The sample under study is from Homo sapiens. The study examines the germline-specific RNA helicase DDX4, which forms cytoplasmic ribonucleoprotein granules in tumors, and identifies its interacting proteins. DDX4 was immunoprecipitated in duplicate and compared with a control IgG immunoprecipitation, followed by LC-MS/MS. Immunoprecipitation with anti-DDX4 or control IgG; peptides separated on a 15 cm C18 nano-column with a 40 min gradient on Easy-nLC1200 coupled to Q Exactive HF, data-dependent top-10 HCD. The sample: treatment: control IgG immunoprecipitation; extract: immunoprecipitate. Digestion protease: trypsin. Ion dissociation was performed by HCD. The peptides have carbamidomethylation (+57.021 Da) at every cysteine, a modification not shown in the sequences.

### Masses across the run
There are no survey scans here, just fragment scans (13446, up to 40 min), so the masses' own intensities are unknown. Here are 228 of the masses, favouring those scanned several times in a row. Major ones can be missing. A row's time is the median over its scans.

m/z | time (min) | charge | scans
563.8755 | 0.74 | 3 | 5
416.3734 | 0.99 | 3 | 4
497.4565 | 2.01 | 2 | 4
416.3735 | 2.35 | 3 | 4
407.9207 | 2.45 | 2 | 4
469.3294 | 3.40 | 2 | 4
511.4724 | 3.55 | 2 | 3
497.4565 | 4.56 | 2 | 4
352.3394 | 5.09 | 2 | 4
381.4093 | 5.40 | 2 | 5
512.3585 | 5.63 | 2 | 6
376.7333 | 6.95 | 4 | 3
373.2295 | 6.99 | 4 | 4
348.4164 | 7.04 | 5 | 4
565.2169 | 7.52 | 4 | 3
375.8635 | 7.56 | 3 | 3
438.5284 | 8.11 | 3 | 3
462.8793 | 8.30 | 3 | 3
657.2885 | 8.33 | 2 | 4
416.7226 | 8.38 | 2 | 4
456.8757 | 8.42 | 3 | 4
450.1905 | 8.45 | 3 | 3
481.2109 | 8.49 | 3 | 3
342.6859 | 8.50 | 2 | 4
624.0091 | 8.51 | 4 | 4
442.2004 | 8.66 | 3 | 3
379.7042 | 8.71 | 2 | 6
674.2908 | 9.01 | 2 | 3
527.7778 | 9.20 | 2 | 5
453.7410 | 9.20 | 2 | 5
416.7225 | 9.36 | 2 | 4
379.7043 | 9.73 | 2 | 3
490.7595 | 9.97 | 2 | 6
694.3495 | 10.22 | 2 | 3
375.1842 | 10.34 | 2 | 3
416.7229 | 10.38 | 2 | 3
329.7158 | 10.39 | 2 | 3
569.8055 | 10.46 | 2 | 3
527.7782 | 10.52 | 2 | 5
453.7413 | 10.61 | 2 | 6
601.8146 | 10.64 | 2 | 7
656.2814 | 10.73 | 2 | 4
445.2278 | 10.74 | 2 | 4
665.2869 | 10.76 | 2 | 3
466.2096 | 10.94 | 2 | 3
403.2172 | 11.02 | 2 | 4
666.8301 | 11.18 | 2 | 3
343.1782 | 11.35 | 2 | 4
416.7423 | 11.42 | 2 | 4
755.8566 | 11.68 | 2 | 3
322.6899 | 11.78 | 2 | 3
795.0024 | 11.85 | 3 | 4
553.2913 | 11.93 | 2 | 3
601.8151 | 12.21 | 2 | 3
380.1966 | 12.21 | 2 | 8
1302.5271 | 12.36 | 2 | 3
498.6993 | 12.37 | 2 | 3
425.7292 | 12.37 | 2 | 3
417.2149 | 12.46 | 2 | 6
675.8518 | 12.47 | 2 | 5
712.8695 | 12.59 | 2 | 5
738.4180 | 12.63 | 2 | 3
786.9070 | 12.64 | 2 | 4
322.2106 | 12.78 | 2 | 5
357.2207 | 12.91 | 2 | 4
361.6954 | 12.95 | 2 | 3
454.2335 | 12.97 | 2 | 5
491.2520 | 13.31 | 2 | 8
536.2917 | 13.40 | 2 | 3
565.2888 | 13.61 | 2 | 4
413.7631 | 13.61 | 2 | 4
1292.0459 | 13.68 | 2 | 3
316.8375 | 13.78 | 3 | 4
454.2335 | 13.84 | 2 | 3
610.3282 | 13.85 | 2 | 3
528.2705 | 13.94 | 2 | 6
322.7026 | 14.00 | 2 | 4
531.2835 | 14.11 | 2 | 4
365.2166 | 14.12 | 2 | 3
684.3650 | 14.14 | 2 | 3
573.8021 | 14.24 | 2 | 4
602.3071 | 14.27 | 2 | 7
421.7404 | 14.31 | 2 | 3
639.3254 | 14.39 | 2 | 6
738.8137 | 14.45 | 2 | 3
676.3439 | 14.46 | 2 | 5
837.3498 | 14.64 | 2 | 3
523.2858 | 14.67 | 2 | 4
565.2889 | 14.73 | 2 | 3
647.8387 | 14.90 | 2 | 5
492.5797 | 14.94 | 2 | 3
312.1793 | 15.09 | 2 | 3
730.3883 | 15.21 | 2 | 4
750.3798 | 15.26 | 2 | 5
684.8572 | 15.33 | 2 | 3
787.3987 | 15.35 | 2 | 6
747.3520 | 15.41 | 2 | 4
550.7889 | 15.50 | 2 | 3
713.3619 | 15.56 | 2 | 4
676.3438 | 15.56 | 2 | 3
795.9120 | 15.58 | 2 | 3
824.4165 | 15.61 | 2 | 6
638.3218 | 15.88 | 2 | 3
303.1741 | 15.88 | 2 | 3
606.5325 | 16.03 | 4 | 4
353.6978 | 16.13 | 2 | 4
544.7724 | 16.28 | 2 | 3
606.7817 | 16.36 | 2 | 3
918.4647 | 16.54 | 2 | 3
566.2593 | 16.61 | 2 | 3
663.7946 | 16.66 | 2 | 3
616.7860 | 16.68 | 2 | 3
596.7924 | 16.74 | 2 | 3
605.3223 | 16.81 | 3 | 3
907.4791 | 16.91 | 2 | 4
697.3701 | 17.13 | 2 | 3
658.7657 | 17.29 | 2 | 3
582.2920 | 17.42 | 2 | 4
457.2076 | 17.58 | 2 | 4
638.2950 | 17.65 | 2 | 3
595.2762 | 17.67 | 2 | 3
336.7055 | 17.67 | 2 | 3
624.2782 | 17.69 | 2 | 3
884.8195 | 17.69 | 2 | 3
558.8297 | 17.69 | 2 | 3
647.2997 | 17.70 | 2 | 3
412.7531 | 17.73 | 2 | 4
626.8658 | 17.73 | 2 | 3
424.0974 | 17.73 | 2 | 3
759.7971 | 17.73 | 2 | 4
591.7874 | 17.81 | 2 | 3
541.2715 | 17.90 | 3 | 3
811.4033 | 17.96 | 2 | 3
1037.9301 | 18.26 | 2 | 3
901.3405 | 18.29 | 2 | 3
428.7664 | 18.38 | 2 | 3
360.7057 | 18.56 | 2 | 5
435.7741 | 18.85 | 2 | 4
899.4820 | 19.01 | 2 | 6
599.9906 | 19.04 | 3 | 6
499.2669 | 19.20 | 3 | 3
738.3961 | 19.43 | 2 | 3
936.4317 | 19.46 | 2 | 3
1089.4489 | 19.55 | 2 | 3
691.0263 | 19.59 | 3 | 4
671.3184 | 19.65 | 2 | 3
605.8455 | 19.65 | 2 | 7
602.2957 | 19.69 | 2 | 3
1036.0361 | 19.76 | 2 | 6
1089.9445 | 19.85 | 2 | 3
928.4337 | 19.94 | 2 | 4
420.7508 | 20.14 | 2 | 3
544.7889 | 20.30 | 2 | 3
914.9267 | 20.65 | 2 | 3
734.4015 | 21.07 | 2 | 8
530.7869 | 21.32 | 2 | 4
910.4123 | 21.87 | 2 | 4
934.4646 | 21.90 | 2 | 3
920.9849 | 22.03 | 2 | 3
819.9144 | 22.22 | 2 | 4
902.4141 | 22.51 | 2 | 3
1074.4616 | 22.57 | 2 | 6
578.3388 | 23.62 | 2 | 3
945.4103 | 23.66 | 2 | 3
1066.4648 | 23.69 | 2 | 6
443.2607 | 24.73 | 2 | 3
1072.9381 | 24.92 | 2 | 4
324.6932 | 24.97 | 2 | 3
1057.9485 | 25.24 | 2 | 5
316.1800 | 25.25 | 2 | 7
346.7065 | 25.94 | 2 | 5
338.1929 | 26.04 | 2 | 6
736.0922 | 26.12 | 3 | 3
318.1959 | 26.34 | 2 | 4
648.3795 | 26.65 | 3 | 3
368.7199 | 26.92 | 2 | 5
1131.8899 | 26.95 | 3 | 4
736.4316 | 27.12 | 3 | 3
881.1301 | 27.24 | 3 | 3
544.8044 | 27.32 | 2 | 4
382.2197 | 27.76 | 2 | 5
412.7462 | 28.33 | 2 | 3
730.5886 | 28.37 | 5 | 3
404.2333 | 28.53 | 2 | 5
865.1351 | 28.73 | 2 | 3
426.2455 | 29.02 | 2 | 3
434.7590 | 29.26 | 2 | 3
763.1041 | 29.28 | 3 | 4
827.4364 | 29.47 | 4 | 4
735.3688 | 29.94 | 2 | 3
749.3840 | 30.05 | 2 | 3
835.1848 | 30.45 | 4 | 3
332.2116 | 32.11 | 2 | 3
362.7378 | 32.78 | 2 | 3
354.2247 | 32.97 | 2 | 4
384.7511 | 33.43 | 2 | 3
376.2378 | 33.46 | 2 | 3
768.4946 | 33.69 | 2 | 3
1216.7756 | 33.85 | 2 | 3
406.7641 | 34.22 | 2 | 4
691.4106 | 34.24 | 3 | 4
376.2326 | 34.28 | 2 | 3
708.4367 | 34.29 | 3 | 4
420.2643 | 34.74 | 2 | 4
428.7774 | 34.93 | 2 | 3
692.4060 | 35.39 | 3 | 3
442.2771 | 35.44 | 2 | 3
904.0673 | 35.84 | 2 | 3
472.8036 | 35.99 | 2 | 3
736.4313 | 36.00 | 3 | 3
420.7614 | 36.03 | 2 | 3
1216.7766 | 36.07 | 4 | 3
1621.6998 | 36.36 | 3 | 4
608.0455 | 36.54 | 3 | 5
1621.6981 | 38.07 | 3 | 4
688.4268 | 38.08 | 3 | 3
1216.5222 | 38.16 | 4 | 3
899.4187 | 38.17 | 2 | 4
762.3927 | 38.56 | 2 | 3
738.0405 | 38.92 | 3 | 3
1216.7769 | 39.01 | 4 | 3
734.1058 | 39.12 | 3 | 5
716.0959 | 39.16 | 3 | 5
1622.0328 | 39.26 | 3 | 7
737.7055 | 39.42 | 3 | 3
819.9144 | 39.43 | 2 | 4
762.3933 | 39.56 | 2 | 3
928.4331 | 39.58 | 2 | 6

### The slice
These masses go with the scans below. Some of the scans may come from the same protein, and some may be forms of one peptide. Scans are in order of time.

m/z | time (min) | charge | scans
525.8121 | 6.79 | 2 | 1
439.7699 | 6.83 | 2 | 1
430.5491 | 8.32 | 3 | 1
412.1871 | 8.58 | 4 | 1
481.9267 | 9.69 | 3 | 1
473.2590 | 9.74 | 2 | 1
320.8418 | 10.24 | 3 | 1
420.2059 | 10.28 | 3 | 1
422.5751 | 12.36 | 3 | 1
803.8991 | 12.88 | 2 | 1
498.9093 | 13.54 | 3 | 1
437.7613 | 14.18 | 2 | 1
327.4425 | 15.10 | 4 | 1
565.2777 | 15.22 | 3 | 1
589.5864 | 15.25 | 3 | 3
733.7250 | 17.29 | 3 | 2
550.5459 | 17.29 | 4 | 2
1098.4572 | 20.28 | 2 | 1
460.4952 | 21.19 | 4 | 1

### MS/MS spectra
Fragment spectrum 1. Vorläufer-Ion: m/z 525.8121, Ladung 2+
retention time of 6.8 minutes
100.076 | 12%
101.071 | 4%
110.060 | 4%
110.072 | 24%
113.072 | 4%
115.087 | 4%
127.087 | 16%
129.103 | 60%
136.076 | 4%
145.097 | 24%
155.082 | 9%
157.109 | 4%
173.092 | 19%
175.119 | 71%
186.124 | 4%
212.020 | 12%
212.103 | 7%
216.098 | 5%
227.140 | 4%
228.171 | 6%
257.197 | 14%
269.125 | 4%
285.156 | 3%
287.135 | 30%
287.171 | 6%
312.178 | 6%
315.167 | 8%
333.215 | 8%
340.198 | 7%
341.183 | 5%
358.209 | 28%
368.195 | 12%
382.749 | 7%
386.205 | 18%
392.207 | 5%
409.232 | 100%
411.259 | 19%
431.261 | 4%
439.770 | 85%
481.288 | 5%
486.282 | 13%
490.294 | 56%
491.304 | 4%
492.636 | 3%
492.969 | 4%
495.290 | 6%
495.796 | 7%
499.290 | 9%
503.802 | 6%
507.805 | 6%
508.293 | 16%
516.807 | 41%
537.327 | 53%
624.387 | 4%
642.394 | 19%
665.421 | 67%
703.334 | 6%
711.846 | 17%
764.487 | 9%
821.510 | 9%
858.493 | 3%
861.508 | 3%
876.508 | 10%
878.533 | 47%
Assigned peaks: 175.12 = y1+; 312.18 = y2+; 409.23 = y3+; 537.33 = y4+; 665.42 = y5+; 333.22 = y5++; 764.49 = y6+; 382.75 = y6++; 821.51 = y7+; 411.26 = y7++; 878.53 = y8+; 439.77 = y8++; 490.29 = y9++; 173.09 = b2+; 287.14 = b4+; 386.21 = b5+; 642.39 = b7+; 876.51 = b9+; 157.11 = y1-H2O+; 392.21 = y3-NH3+; 861.51 = y8-NH3+; 431.26 = y8-NH3++; 481.29 = y9-H2O++; 155.08 = b2-H2O+; 212.10 = b3-H2O+; 269.13 = b4-H2O+; 368.20 = b5-H2O+; 624.39 = b7-H2O+; 858.49 = b9-H2O+; 145.10 = a2+; 358.21 = a5+; 516.81 = precursor-H2O++; 216.10 = int TGG; 228.17 = int VK; 257.20 = int KK; 315.17 = int TGGV; 110.07 = imm H
Peptide call: ATGGVKKPHR
Probability correct: 99%

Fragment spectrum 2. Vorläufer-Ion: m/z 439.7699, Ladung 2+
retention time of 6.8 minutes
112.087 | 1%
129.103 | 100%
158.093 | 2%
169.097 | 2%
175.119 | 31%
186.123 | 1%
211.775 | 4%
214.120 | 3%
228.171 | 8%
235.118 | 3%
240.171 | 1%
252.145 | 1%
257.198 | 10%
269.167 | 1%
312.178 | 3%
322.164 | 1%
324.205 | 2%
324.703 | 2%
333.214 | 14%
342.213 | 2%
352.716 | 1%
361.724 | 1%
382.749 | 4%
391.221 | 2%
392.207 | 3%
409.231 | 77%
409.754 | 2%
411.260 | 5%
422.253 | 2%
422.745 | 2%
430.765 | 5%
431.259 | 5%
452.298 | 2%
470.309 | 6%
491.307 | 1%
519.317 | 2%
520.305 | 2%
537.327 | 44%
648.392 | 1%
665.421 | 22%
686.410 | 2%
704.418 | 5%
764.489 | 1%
Compared with scan 1, this peptide measures about 172.08 Da lighter. The peaks in common include that scan's y2+, y3+, y4+, y5+, y5++, y6+, y6++ and y7++. Moved by the same mass: scan 1's b5+ to 214.12 (b3+ here), b7+ to 470.31 (b5+ here), b9+ to 704.42 (b7+ here).
Assigned peaks: 175.12 = y1+; 312.18 = y2+; 409.23 = y3+; 537.33 = y4+; 269.17 = y4++; 665.42 = y5+; 333.21 = y5++; 764.49 = y6+; 382.75 = y6++; 411.26 = y7++; 214.12 = b3+; 342.21 = b4+; 470.31 = b5+; 704.42 = b7+; 352.72 = b7++; 158.09 = y1-NH3+; 391.22 = y3-H2O+; 392.21 = y3-NH3+; 519.32 = y4-H2O+; 520.31 = y4-NH3+; 648.39 = y5-NH3+; 324.70 = y5-NH3++; 324.21 = b4-H2O+; 452.30 = b5-H2O+; 686.41 = b7-H2O+; 186.12 = a3+; 430.77 = precursor-H2O++; 431.26 = precursor-NH3++; 228.17 = int VK; 235.12 = int PH; 257.20 = int KK; 491.31 = int KKPH; 112.09 = imm R-NH3
Peptide call: GGVKKPHR
Probability correct: 99%

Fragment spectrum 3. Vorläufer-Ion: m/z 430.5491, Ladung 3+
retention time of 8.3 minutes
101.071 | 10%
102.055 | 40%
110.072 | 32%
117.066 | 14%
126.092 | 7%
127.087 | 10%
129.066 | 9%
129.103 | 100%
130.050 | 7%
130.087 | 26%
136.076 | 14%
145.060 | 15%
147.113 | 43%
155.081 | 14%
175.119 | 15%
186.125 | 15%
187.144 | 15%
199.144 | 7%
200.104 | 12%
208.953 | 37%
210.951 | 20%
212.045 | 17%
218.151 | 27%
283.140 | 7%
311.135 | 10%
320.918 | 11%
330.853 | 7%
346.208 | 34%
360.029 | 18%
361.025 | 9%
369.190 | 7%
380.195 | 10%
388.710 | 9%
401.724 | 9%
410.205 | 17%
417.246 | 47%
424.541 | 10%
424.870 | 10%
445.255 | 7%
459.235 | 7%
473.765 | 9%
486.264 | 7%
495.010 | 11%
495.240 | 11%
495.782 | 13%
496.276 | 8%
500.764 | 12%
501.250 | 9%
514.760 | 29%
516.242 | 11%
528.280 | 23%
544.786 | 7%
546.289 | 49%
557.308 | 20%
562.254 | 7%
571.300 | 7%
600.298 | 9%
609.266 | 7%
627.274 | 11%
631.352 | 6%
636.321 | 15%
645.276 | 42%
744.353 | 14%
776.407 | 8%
Assigned peaks: 147.11 = y1+; 218.15 = y2+; 346.21 = y4+; 417.25 = y5+; 546.29 = y6+; 544.79 = y11++; 145.06 = b2+; 516.24 = b6+; 744.35 = b8+; 129.10 = y1-H2O+; 130.09 = y1-NH3+; 528.28 = y6-H2O+; 369.19 = b5-H2O+; 627.27 = b7-H2O+; 117.07 = a2+; 424.87 = precursor-NH3+++; 200.10 = int AGA; 102.06 = imm E
Peptide call: GSGKGEEVEAGAAK
Probability correct: 99%

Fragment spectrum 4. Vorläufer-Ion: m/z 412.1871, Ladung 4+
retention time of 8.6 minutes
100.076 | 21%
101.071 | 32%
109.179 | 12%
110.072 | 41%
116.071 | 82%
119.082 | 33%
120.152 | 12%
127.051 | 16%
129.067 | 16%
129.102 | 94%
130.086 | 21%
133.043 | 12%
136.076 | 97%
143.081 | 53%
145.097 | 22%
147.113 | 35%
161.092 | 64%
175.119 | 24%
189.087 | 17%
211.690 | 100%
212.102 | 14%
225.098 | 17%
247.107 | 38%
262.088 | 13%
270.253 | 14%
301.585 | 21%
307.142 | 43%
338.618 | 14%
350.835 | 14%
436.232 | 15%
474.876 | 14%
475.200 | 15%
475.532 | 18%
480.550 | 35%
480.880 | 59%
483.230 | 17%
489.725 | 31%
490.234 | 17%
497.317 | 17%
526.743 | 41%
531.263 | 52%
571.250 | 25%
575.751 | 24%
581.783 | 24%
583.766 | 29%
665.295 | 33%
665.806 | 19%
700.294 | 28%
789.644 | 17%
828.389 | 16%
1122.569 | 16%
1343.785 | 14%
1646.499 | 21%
Assigned peaks: 147.11 = y1+; 307.14 = y2+; 571.25 = y4+; 700.29 = y5+; 828.39 = y6+; 483.23 = y7++; 526.74 = y8++; 583.77 = y9++; 665.30 = y10++; 189.09 = b2+; 129.10 = y1-H2O+; 130.09 = y1-NH3+; 161.09 = a2+; 101.07 = imm Q; 110.07 = imm H; 133.04 = imm C(cam); 136.08 = imm Y
Peptide call: STQYNSHKEYTCK
Probability correct: 99%

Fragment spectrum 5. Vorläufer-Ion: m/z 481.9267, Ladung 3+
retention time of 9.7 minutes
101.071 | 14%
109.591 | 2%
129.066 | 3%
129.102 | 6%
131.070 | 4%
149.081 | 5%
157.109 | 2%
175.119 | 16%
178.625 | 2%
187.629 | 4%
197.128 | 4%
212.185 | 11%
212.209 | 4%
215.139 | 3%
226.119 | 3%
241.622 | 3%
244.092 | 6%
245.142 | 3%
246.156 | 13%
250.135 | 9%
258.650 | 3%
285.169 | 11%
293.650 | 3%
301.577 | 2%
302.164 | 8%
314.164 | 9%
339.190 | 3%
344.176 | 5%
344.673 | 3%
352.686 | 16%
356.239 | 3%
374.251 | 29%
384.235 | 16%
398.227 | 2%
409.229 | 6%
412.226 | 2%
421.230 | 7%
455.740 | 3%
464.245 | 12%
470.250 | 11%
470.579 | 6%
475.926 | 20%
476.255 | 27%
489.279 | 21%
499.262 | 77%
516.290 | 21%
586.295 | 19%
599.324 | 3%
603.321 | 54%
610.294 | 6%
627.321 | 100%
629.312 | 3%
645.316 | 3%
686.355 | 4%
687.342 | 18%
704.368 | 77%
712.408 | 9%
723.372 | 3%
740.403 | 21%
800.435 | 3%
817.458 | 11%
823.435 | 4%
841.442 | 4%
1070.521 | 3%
Assigned peaks: 175.12 = y1+; 246.16 = y2+; 374.25 = y3+; 187.63 = y3++; 489.28 = y4+; 245.14 = y4++; 603.32 = y5+; 302.16 = y5++; 704.37 = y6+; 352.69 = y6++; 817.46 = y7+; 409.23 = y7++; 285.17 = b2+; 384.24 = b3+; 499.26 = b4+; 250.14 = b4++; 627.32 = b5+; 314.16 = b5++; 740.40 = b6+; 421.23 = b7++; 1070.52 = b9+; 157.11 = y1-H2O+; 586.30 = y5-NH3+; 293.65 = y5-NH3++; 686.36 = y6-H2O+; 687.34 = y6-NH3+; 344.18 = y6-NH3++; 241.62 = b4-NH3++; 610.29 = b5-NH3+; 723.37 = b6-NH3+; 823.44 = b7-H2O+; 412.23 = b7-H2O++; 356.24 = a3+; 599.32 = a5+; 712.41 = a6+; 475.93 = precursor-H2O+++; 476.26 = precursor-NH3+++; 197.13 = int LT-H2O; 215.14 = int LT; 244.09 = int DQ; 101.07 = imm Q
Peptide call: RQVDQLTNDKAR
Probability correct: 99%

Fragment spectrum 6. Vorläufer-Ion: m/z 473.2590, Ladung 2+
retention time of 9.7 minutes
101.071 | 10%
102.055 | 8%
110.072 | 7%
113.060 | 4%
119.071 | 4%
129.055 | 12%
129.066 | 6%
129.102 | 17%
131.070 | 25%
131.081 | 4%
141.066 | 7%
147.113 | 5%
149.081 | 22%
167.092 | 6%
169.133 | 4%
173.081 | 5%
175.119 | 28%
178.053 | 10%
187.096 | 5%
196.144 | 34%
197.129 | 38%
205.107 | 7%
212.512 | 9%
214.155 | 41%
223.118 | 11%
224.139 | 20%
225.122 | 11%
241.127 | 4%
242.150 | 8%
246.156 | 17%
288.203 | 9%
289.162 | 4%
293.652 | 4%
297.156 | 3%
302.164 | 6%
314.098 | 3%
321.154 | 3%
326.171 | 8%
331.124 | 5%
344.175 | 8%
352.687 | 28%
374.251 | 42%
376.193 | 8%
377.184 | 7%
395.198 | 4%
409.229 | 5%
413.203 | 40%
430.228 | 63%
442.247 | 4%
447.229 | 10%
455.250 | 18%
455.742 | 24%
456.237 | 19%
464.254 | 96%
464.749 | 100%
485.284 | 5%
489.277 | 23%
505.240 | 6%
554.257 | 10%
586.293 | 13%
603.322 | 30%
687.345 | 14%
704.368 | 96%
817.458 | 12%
Against scan 5, the neutral mass is about 498.25 Da lighter. The peaks in common include that scan's y3+, y4+, y5+, y5++, y6+, y6++, y7+ and y7++. Moved by the same mass: scan 5's b6+ to 242.15 (b2+ here).
Assigned peaks: 175.12 = y1+; 246.16 = y2+; 374.25 = y3+; 489.28 = y4+; 603.32 = y5+; 302.16 = y5++; 704.37 = y6+; 352.69 = y6++; 817.46 = y7+; 409.23 = y7++; 242.15 = b2+; 586.29 = y5-NH3+; 293.65 = y5-NH3++; 687.35 = y6-NH3+; 344.18 = y6-NH3++; 224.14 = b2-H2O+; 225.12 = b2-NH3+; 326.17 = b3-NH3+; 554.26 = b5-H2O+; 101.07 = a1+; 214.16 = a2+; 464.25 = precursor-H2O++; 464.75 = precursor-NH3++; 331.12 = int TND
Peptide call: QLTNDKAR
Probability correct: 99%

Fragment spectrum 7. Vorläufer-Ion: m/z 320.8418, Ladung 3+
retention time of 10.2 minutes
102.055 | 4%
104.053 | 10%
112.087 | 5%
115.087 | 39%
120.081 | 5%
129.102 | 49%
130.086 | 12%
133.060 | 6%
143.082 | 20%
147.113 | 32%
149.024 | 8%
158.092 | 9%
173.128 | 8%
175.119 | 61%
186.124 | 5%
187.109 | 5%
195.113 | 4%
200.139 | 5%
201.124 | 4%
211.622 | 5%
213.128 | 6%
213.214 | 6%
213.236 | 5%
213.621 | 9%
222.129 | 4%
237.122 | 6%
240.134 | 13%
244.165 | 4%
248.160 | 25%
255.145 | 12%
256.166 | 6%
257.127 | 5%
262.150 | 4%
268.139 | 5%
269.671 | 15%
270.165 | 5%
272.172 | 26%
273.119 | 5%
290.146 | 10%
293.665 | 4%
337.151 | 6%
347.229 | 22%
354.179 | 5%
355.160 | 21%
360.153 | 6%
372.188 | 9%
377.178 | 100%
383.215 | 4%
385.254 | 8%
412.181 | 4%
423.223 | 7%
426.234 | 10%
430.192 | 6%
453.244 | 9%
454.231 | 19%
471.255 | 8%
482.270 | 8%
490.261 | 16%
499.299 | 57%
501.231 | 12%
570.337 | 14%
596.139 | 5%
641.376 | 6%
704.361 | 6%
Assigned peaks: 175.12 = y1+; 290.15 = y2+; 377.18 = y3+; 490.26 = y4+; 704.36 = y6+; 372.19 = b3+; 471.26 = b4+; 158.09 = y1-NH3+; 273.12 = y2-NH3+; 360.15 = y3-NH3+; 237.12 = y4-NH3++; 240.13 = b2-NH3+; 354.18 = b3-H2O+; 355.16 = b3-NH3+; 453.24 = b4-H2O+; 454.23 = b4-NH3+; 112.09 = imm R-NH3
Peptide call: QKDVLSDR
Probability correct: 99%

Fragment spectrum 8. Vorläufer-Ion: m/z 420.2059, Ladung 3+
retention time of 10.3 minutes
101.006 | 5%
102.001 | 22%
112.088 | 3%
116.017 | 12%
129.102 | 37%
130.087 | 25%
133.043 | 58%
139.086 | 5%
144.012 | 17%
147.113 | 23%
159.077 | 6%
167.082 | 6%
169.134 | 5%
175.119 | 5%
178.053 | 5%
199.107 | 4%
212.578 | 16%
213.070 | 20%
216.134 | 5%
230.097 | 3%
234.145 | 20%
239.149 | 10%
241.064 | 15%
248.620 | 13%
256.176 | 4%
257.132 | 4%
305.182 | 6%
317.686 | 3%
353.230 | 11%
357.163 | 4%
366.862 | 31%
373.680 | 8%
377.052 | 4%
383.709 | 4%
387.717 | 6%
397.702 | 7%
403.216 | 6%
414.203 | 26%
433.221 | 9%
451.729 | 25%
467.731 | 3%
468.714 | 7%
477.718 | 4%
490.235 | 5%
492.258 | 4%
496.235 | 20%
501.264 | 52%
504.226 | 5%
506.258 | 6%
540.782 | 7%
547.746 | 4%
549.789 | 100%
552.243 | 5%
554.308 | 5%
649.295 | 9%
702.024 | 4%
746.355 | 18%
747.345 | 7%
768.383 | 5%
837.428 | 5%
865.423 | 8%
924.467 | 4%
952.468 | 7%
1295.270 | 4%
Assigned peaks: 147.11 = y1+; 234.15 = y2+; 305.18 = y3+; 552.24 = y5+; 649.30 = y6+; 746.36 = y7+; 373.68 = y7++; 451.73 = y8++; 501.26 = y9++; 549.79 = y10++; 366.86 = y10+++; 357.16 = b3+; 257.13 = b4++; 397.70 = b7++; 477.72 = b8++; 129.10 = y1-H2O+; 130.09 = y1-NH3+; 216.13 = y2-H2O+; 492.26 = y9-H2O++; 540.78 = y10-H2O++; 496.24 = b4-NH3+; 248.62 = b4-NH3++; 468.71 = b8-H2O++; 504.23 = b9-H2O++; 547.75 = b10-H2O++; 133.04 = a1+; 230.10 = a2+; 414.20 = precursor-H2O+++; 159.08 = int AS; 256.18 = int VR; 353.23 = int PVR; 112.09 = imm R-NH3
Peptide call: CPVRPPSCASK
Probability correct: 99%

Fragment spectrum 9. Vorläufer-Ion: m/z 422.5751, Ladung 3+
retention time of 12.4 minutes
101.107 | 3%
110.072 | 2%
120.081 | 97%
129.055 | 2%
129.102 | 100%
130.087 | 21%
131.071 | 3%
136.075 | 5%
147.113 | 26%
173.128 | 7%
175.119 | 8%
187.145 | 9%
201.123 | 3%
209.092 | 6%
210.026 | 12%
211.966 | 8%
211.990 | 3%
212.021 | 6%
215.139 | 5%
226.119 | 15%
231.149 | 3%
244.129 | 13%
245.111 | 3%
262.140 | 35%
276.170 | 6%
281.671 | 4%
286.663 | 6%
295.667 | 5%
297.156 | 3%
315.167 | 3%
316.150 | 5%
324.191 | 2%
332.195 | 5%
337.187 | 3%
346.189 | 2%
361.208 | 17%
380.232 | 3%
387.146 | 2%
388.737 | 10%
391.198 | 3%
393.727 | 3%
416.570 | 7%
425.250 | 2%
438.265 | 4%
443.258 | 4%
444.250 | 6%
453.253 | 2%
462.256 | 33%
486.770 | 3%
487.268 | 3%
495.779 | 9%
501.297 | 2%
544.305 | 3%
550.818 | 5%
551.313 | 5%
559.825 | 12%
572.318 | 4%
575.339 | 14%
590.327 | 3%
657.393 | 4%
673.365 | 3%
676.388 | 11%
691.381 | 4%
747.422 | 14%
Assigned peaks: 147.11 = y1+; 262.14 = y2+; 361.21 = y3+; 462.26 = y4+; 575.34 = y5+; 676.39 = y6+; 747.42 = y7+; 438.27 = y8++; 495.78 = y9++; 559.83 = y10++; 276.17 = b2+; 391.20 = b3+; 590.33 = b5+; 295.67 = b5++; 691.38 = b6+; 346.19 = b6++; 453.25 = b8++; 129.10 = y1-H2O+; 130.09 = y1-NH3+; 244.13 = y2-H2O+; 245.11 = y2-NH3+; 444.25 = y4-H2O+; 486.77 = y9-H2O++; 487.27 = y9-NH3++; 550.82 = y10-H2O++; 551.31 = y10-NH3++; 572.32 = b5-H2O+; 286.66 = b5-H2O++; 673.37 = b6-H2O+; 337.19 = b6-H2O++; 393.73 = b7-H2O++; 416.57 = precursor-H2O+++; 173.13 = int TV-CO; 187.15 = int TL-CO; 201.12 = int TV; 215.14 = int TL; 315.17 = int DKA; 316.15 = int TVD; 443.26 = int KDKA; 101.11 = imm K; 120.08 = imm F
Peptide call: FKDKATLTVDK
Probability correct: 99%

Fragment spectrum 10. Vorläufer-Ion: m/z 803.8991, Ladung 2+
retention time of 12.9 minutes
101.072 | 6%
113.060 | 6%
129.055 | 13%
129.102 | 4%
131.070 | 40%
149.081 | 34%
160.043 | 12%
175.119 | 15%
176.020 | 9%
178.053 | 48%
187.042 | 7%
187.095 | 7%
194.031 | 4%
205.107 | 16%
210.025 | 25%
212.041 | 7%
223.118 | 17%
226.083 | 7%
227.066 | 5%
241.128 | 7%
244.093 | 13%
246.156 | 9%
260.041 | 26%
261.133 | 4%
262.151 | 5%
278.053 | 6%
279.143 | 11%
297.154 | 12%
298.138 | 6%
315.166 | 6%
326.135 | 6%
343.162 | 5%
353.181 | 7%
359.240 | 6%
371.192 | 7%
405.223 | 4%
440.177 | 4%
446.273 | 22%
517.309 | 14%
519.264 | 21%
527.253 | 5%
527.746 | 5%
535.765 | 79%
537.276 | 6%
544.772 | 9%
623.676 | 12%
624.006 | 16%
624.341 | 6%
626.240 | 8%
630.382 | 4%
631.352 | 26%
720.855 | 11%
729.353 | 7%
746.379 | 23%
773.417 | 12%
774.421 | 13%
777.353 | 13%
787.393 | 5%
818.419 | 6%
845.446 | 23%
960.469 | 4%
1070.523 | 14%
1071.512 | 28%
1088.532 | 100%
Assigned peaks: 175.12 = y1+; 246.16 = y2+; 359.24 = y3+; 446.27 = y4+; 517.31 = y5+; 631.35 = y6+; 746.38 = y7+; 845.45 = y8+; 960.47 = y9+; 1088.53 = y10+; 544.77 = y10++; 519.26 = b4+; 729.35 = y7-NH3+; 1070.52 = y10-H2O+; 1071.51 = y10-NH3+; 535.77 = y10-H2O++; 101.07 = a1+; 244.09 = int QD; 343.16 = int QDV
Peptide call: QSFRQDVDNASLAR
Probability correct: 99%

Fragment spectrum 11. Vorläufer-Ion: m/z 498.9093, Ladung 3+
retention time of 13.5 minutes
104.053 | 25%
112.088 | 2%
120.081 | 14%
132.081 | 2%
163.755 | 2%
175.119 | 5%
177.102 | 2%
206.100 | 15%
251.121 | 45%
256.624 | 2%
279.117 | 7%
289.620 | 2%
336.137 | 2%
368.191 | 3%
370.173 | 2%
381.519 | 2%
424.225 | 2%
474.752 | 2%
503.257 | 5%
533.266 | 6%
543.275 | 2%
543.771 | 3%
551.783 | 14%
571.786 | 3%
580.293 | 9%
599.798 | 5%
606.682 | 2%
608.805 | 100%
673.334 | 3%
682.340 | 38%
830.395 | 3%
Assigned peaks: 175.12 = y1+; 533.27 = y5+; 424.23 = y8++; 474.75 = y9++; 503.26 = y10++; 551.78 = y11++; 580.29 = y12++; 608.81 = y13++; 682.34 = y14++; 279.12 = b2+; 336.14 = b3+; 543.28 = y11-NH3++; 571.79 = y12-NH3++; 599.80 = y13-H2O++; 673.33 = y14-H2O++; 251.12 = a2+; 104.05 = imm M; 112.09 = imm R-NH3; 120.08 = imm F
Peptide call: MFGGPGTASRPSSSR
Probability correct: 99%

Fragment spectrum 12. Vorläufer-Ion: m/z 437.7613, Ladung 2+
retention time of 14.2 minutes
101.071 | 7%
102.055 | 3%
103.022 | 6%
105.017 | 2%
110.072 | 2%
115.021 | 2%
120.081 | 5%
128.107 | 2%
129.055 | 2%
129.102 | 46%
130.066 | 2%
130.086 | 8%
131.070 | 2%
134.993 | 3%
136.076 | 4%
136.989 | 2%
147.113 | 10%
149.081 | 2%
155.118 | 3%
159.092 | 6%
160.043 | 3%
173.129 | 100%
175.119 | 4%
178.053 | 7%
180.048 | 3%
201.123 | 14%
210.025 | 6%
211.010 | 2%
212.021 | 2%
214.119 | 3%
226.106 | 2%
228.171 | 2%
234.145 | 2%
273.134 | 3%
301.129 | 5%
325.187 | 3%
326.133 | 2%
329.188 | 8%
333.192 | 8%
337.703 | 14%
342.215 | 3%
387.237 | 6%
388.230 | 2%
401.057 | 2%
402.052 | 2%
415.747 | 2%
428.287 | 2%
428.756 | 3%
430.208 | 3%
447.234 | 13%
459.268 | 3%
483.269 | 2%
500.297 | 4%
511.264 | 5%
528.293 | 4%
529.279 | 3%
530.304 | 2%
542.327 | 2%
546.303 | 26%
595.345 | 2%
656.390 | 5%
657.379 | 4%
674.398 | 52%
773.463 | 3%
Assigned peaks: 147.11 = y1+; 333.19 = y2+; 447.23 = y3+; 546.30 = y4+; 674.40 = y5+; 337.70 = y5++; 773.46 = y6+; 387.24 = y6++; 201.12 = b2+; 428.29 = b4+; 542.33 = b5+; 129.10 = y1-H2O+; 130.09 = y1-NH3+; 430.21 = y3-NH3+; 528.29 = y4-H2O+; 529.28 = y4-NH3+; 329.19 = y5-NH3++; 173.13 = a2+; 428.76 = precursor-H2O++; 214.12 = int VN; 228.17 = int VK; 273.13 = int NW-CO; 301.13 = int NW; 342.22 = int KVN; 159.09 = imm W
Peptide call: TVKVNWK
Probability correct: 99%

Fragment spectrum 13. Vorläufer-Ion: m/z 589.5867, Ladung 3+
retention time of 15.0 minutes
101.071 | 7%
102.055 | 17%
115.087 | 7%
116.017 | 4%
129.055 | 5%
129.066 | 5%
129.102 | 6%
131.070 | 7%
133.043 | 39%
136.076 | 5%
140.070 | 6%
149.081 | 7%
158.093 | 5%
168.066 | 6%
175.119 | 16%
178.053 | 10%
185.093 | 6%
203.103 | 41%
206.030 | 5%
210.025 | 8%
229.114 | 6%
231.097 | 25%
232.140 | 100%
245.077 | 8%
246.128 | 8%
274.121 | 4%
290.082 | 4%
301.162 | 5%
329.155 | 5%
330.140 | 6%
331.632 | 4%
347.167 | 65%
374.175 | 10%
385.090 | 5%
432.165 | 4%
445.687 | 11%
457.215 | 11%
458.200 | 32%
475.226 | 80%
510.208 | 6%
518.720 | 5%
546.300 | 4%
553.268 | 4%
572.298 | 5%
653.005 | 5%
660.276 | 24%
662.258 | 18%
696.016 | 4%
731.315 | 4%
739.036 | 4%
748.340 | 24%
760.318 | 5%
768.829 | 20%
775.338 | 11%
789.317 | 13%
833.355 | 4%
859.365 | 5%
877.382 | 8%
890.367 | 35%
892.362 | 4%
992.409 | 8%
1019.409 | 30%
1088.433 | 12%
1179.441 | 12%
Assigned peaks: no assignments
Peptide call: unidentified

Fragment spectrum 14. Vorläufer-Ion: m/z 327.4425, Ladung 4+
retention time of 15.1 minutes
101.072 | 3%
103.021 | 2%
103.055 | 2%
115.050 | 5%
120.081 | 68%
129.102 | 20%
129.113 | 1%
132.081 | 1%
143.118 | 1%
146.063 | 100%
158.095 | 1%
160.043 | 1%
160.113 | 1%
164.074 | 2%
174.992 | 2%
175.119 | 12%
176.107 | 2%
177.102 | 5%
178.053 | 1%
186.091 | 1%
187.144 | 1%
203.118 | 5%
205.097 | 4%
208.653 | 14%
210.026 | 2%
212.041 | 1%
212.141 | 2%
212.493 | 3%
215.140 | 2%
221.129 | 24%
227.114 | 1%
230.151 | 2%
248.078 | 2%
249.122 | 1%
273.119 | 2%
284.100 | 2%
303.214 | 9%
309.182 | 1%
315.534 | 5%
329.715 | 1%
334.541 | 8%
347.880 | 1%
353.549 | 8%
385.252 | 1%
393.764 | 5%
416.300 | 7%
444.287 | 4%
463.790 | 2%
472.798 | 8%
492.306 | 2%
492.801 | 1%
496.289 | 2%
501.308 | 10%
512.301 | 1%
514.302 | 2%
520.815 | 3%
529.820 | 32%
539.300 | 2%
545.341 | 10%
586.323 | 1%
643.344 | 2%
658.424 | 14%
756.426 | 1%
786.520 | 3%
Assigned peaks: 175.12 = y1+; 303.21 = y2+; 416.30 = y3+; 208.65 = y3++; 545.34 = y4+; 658.42 = y5+; 329.72 = y5++; 786.52 = y6+; 393.76 = y6++; 444.29 = y7++; 472.80 = y8++; 315.53 = y8+++; 501.31 = y9++; 334.54 = y9+++; 529.82 = y10++; 353.55 = y10+++; 249.12 = b2+; 158.10 = y1-NH3+; 385.25 = y6-NH3++; 463.79 = y8-H2O++; 492.31 = y9-H2O++; 520.82 = y10-H2O++; 221.13 = a2+; 115.05 = int GG; 177.10 = int FG-CO; 205.10 = int FG; 212.14 = int TK-H2O; 230.15 = int TK; 273.12 = int GGGT; 120.08 = imm F; 129.11 = imm R
Peptide call: TFGGGTKLEIKR
Probability correct: 99%

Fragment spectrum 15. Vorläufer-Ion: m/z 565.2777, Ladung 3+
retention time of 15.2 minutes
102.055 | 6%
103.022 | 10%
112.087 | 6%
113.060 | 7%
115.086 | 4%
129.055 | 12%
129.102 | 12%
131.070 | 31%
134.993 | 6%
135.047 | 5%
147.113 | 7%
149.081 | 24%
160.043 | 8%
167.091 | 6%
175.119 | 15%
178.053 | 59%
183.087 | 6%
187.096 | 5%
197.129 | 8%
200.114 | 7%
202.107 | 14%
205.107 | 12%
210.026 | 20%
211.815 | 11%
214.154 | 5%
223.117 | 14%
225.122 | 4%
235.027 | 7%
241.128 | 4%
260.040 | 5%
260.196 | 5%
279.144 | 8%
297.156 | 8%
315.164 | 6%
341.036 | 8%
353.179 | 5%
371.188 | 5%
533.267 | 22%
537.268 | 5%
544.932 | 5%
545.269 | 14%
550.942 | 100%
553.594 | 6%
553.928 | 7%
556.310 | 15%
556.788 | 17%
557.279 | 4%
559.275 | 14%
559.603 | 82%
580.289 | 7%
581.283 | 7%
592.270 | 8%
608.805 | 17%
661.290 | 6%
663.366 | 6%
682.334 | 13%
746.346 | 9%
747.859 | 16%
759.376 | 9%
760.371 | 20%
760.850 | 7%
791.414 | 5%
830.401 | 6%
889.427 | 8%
Against scan 11, this peptide measures about 199.11 Da heavier. Recurring here: scan 11's y1+, y5+, y12++, y13++ and y14++.
Assigned peaks: 175.12 = y1+; 533.27 = y5+; 580.29 = y12++; 608.81 = y13++; 682.33 = y14++; 747.86 = y15++; 200.11 = b1+; 592.27 = b5+; 746.35 = b7+; 581.28 = b11++; 759.38 = y7-NH3+; 559.28 = precursor-H2O+++; 559.60 = precursor-NH3+++; 112.09 = imm R-NH3
Peptide call: [Carbamyl]-RMFGGPGTASRPSSSR
Probability correct: 85%

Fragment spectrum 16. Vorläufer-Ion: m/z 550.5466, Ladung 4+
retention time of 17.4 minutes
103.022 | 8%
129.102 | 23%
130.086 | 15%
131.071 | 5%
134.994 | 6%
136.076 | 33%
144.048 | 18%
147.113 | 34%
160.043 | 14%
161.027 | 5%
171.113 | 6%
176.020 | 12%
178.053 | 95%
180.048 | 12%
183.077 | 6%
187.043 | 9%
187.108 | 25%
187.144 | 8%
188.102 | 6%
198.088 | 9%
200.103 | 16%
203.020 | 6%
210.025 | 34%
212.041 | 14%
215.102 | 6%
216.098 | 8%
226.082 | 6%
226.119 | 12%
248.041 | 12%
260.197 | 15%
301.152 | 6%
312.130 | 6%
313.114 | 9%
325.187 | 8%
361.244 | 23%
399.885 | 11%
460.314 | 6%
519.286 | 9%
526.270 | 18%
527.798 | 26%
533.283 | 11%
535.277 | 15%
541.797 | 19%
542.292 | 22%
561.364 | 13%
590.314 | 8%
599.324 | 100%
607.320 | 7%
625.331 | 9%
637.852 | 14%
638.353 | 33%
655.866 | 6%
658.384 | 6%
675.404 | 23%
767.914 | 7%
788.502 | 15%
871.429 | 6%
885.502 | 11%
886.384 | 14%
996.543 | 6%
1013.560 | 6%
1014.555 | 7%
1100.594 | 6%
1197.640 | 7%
Assigned peaks: 147.11 = y1+; 1100.59 = y9+; 1197.64 = y10+; 599.32 = y10++; 399.89 = y10+++; 655.87 = y11++; 200.10 = b2+; 301.15 = b3+; 625.33 = b6+; 129.10 = y1-H2O+; 130.09 = y1-NH3+; 541.80 = y9-H2O++; 590.31 = y10-H2O++; 183.08 = b2-NH3+; 607.32 = b6-H2O+; 871.43 = b8-H2O+; 325.19 = int PQV; 136.08 = imm Y
Peptide call: AQTPQVYTIPPPREQMSKK
Probability correct: 90%

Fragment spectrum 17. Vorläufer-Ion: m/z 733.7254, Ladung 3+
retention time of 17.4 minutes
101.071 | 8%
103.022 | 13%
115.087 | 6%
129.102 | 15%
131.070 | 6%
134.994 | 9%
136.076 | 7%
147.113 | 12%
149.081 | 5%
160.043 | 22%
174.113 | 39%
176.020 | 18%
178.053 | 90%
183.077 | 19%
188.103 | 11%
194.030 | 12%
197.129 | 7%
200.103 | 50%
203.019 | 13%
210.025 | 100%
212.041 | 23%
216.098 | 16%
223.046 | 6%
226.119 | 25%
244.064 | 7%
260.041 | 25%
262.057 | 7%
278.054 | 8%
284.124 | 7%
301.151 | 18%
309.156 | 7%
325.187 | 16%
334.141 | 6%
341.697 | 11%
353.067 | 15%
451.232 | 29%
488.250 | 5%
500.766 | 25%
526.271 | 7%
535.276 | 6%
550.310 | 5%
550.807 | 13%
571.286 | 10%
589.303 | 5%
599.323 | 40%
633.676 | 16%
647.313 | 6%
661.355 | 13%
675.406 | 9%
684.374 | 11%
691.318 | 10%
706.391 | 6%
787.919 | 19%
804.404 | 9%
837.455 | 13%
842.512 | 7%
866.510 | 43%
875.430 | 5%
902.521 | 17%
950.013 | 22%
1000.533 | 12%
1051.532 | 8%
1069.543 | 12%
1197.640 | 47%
The same neutral mass as scan 16, in a different charge state and at about the same time. Shared peaks include scan 16's b2+, b3+, y1+, y10+ and y10++.
Assigned peaks: 147.11 = y1+; 1197.64 = y10+; 599.32 = y10++; 706.39 = y12++; 787.92 = y13++; 837.46 = y14++; 950.01 = y16++; 633.68 = y16+++; 1000.53 = y17++; 200.10 = b2+; 301.15 = b3+; 129.10 = y1-H2O+; 183.08 = b2-NH3+; 284.12 = b3-NH3+; 325.19 = int PQV; 488.25 = int PQVY; 101.07 = imm Q; 136.08 = imm Y
Peptide call: AQTPQVYTIPPPREQMSKK
Probability correct: 90%

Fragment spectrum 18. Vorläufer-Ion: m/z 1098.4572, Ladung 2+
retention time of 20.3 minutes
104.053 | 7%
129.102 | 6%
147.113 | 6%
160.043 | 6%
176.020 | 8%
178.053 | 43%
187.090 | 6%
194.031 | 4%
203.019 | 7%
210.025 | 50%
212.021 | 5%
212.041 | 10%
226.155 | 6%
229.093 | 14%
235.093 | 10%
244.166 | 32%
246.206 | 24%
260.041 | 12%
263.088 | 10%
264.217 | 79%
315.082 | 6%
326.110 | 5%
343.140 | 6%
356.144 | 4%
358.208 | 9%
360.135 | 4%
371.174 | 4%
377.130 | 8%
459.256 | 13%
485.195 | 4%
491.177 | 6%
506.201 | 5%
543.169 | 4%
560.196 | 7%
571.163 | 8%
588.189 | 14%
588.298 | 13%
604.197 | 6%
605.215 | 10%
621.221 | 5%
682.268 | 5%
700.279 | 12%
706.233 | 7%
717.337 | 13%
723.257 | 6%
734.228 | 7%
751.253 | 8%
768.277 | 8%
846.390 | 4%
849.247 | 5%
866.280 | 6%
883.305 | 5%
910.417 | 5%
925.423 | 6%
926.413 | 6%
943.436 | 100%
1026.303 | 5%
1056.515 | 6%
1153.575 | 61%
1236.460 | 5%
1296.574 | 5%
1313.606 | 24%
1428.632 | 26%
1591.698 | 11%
Assigned peaks: 147.11 = y1+; 244.17 = y2+; 358.21 = y3+; 459.26 = y4+; 588.30 = y5+; 717.34 = y6+; 846.39 = y7+; 943.44 = y8+; 1056.52 = y9+; 1153.58 = y10+; 1313.61 = y11+; 1428.63 = y12+; 1591.70 = y13+; 263.09 = b2+; 377.13 = b3+; 491.18 = b4+; 605.22 = b5+; 768.28 = b6+; 883.31 = b7+; 129.10 = y1-H2O+; 226.16 = y2-H2O+; 925.42 = y8-H2O+; 926.41 = y8-NH3+; 1296.57 = y11-NH3+; 588.19 = b5-NH3+; 751.25 = b6-NH3+; 866.28 = b7-NH3+; 1026.30 = b8-NH3+; 1236.46 = b10-NH3+; 235.09 = a2+; 229.09 = int NN; 356.14 = int PEE; 360.14 = int MNN; 371.17 = int CPL; 506.20 = int NNNY; 700.28 = int PEEETN; 104.05 = imm M
Peptide call: MMNNNYDCPLPEEETNPK
Probability correct: 99%

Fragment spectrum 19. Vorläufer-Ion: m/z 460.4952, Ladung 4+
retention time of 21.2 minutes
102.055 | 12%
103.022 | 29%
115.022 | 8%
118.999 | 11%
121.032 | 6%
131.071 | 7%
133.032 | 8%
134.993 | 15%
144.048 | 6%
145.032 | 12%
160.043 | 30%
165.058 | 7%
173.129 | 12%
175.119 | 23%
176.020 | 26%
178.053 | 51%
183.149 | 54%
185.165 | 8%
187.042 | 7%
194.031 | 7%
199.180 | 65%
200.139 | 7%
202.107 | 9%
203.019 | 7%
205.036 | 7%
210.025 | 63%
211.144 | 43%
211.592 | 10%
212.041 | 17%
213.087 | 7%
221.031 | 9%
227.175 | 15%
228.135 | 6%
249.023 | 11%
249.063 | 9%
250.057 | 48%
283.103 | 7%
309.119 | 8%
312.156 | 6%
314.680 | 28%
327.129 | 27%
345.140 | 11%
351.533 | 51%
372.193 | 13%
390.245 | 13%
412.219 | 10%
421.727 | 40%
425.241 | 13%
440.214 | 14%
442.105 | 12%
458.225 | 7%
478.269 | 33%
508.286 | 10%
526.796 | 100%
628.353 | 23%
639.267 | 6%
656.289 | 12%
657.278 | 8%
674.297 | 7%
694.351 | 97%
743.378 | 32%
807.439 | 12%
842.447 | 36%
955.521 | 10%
Assigned peaks: no assignments
Peptide call: none found

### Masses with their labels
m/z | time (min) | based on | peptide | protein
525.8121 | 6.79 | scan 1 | ATGGVKKPHR | H3C1 (or a close relative)
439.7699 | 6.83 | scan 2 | GGVKKPHR | H3C1 (or a close relative)
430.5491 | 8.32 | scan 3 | GSGKGEEVEAGAAK | ITPR3
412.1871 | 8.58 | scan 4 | STQYNSHKEYTCK | -
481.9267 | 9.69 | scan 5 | RQVDQLTNDKAR | VIM
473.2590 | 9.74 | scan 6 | QLTNDKAR | VIM
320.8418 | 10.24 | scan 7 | QKDVLSDR | MYO5A
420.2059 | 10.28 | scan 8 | CPVRPPSCASK | PKP1
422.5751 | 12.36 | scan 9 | FKDKATLTVDK | -
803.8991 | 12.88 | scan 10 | QSFRQDVDNASLAR | VIM
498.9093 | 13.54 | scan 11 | MFGGPGTASRPSSSR | VIM
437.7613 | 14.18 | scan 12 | TVKVNWK | -
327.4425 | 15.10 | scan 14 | TFGGGTKLEIKR | -
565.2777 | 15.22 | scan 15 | [Carbamyl]-RMFGGPGTASRPSSSR | VIM
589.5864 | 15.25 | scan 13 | unknown | -
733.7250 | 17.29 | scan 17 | AQTPQVYTIPPPREQMSKK | -
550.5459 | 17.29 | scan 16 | AQTPQVYTIPPPREQMSKK | -
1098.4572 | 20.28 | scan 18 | MMNNNYDCPLPEEETNPK | PKP1
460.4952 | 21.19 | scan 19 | unknown | -

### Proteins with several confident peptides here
- Scans 1 and 2: 2 peptides of Histone H3.1 (H3C1, P68431). These scans cover residues 32-41 of its 136 residues. Each could also come from a close relative.
- Scans 5, 6, 10, 11 and 15: 5 peptides of Vimentin (VIM, P08670). These scans cover residues 13-28, 159-170 and 204-217 of its 466 residues.
- Scans 8 and 18: 2 peptides of Plakophilin-1 (PKP1, Q13835). These scans cover residues 199-209 and 521-538 of its 747 residues.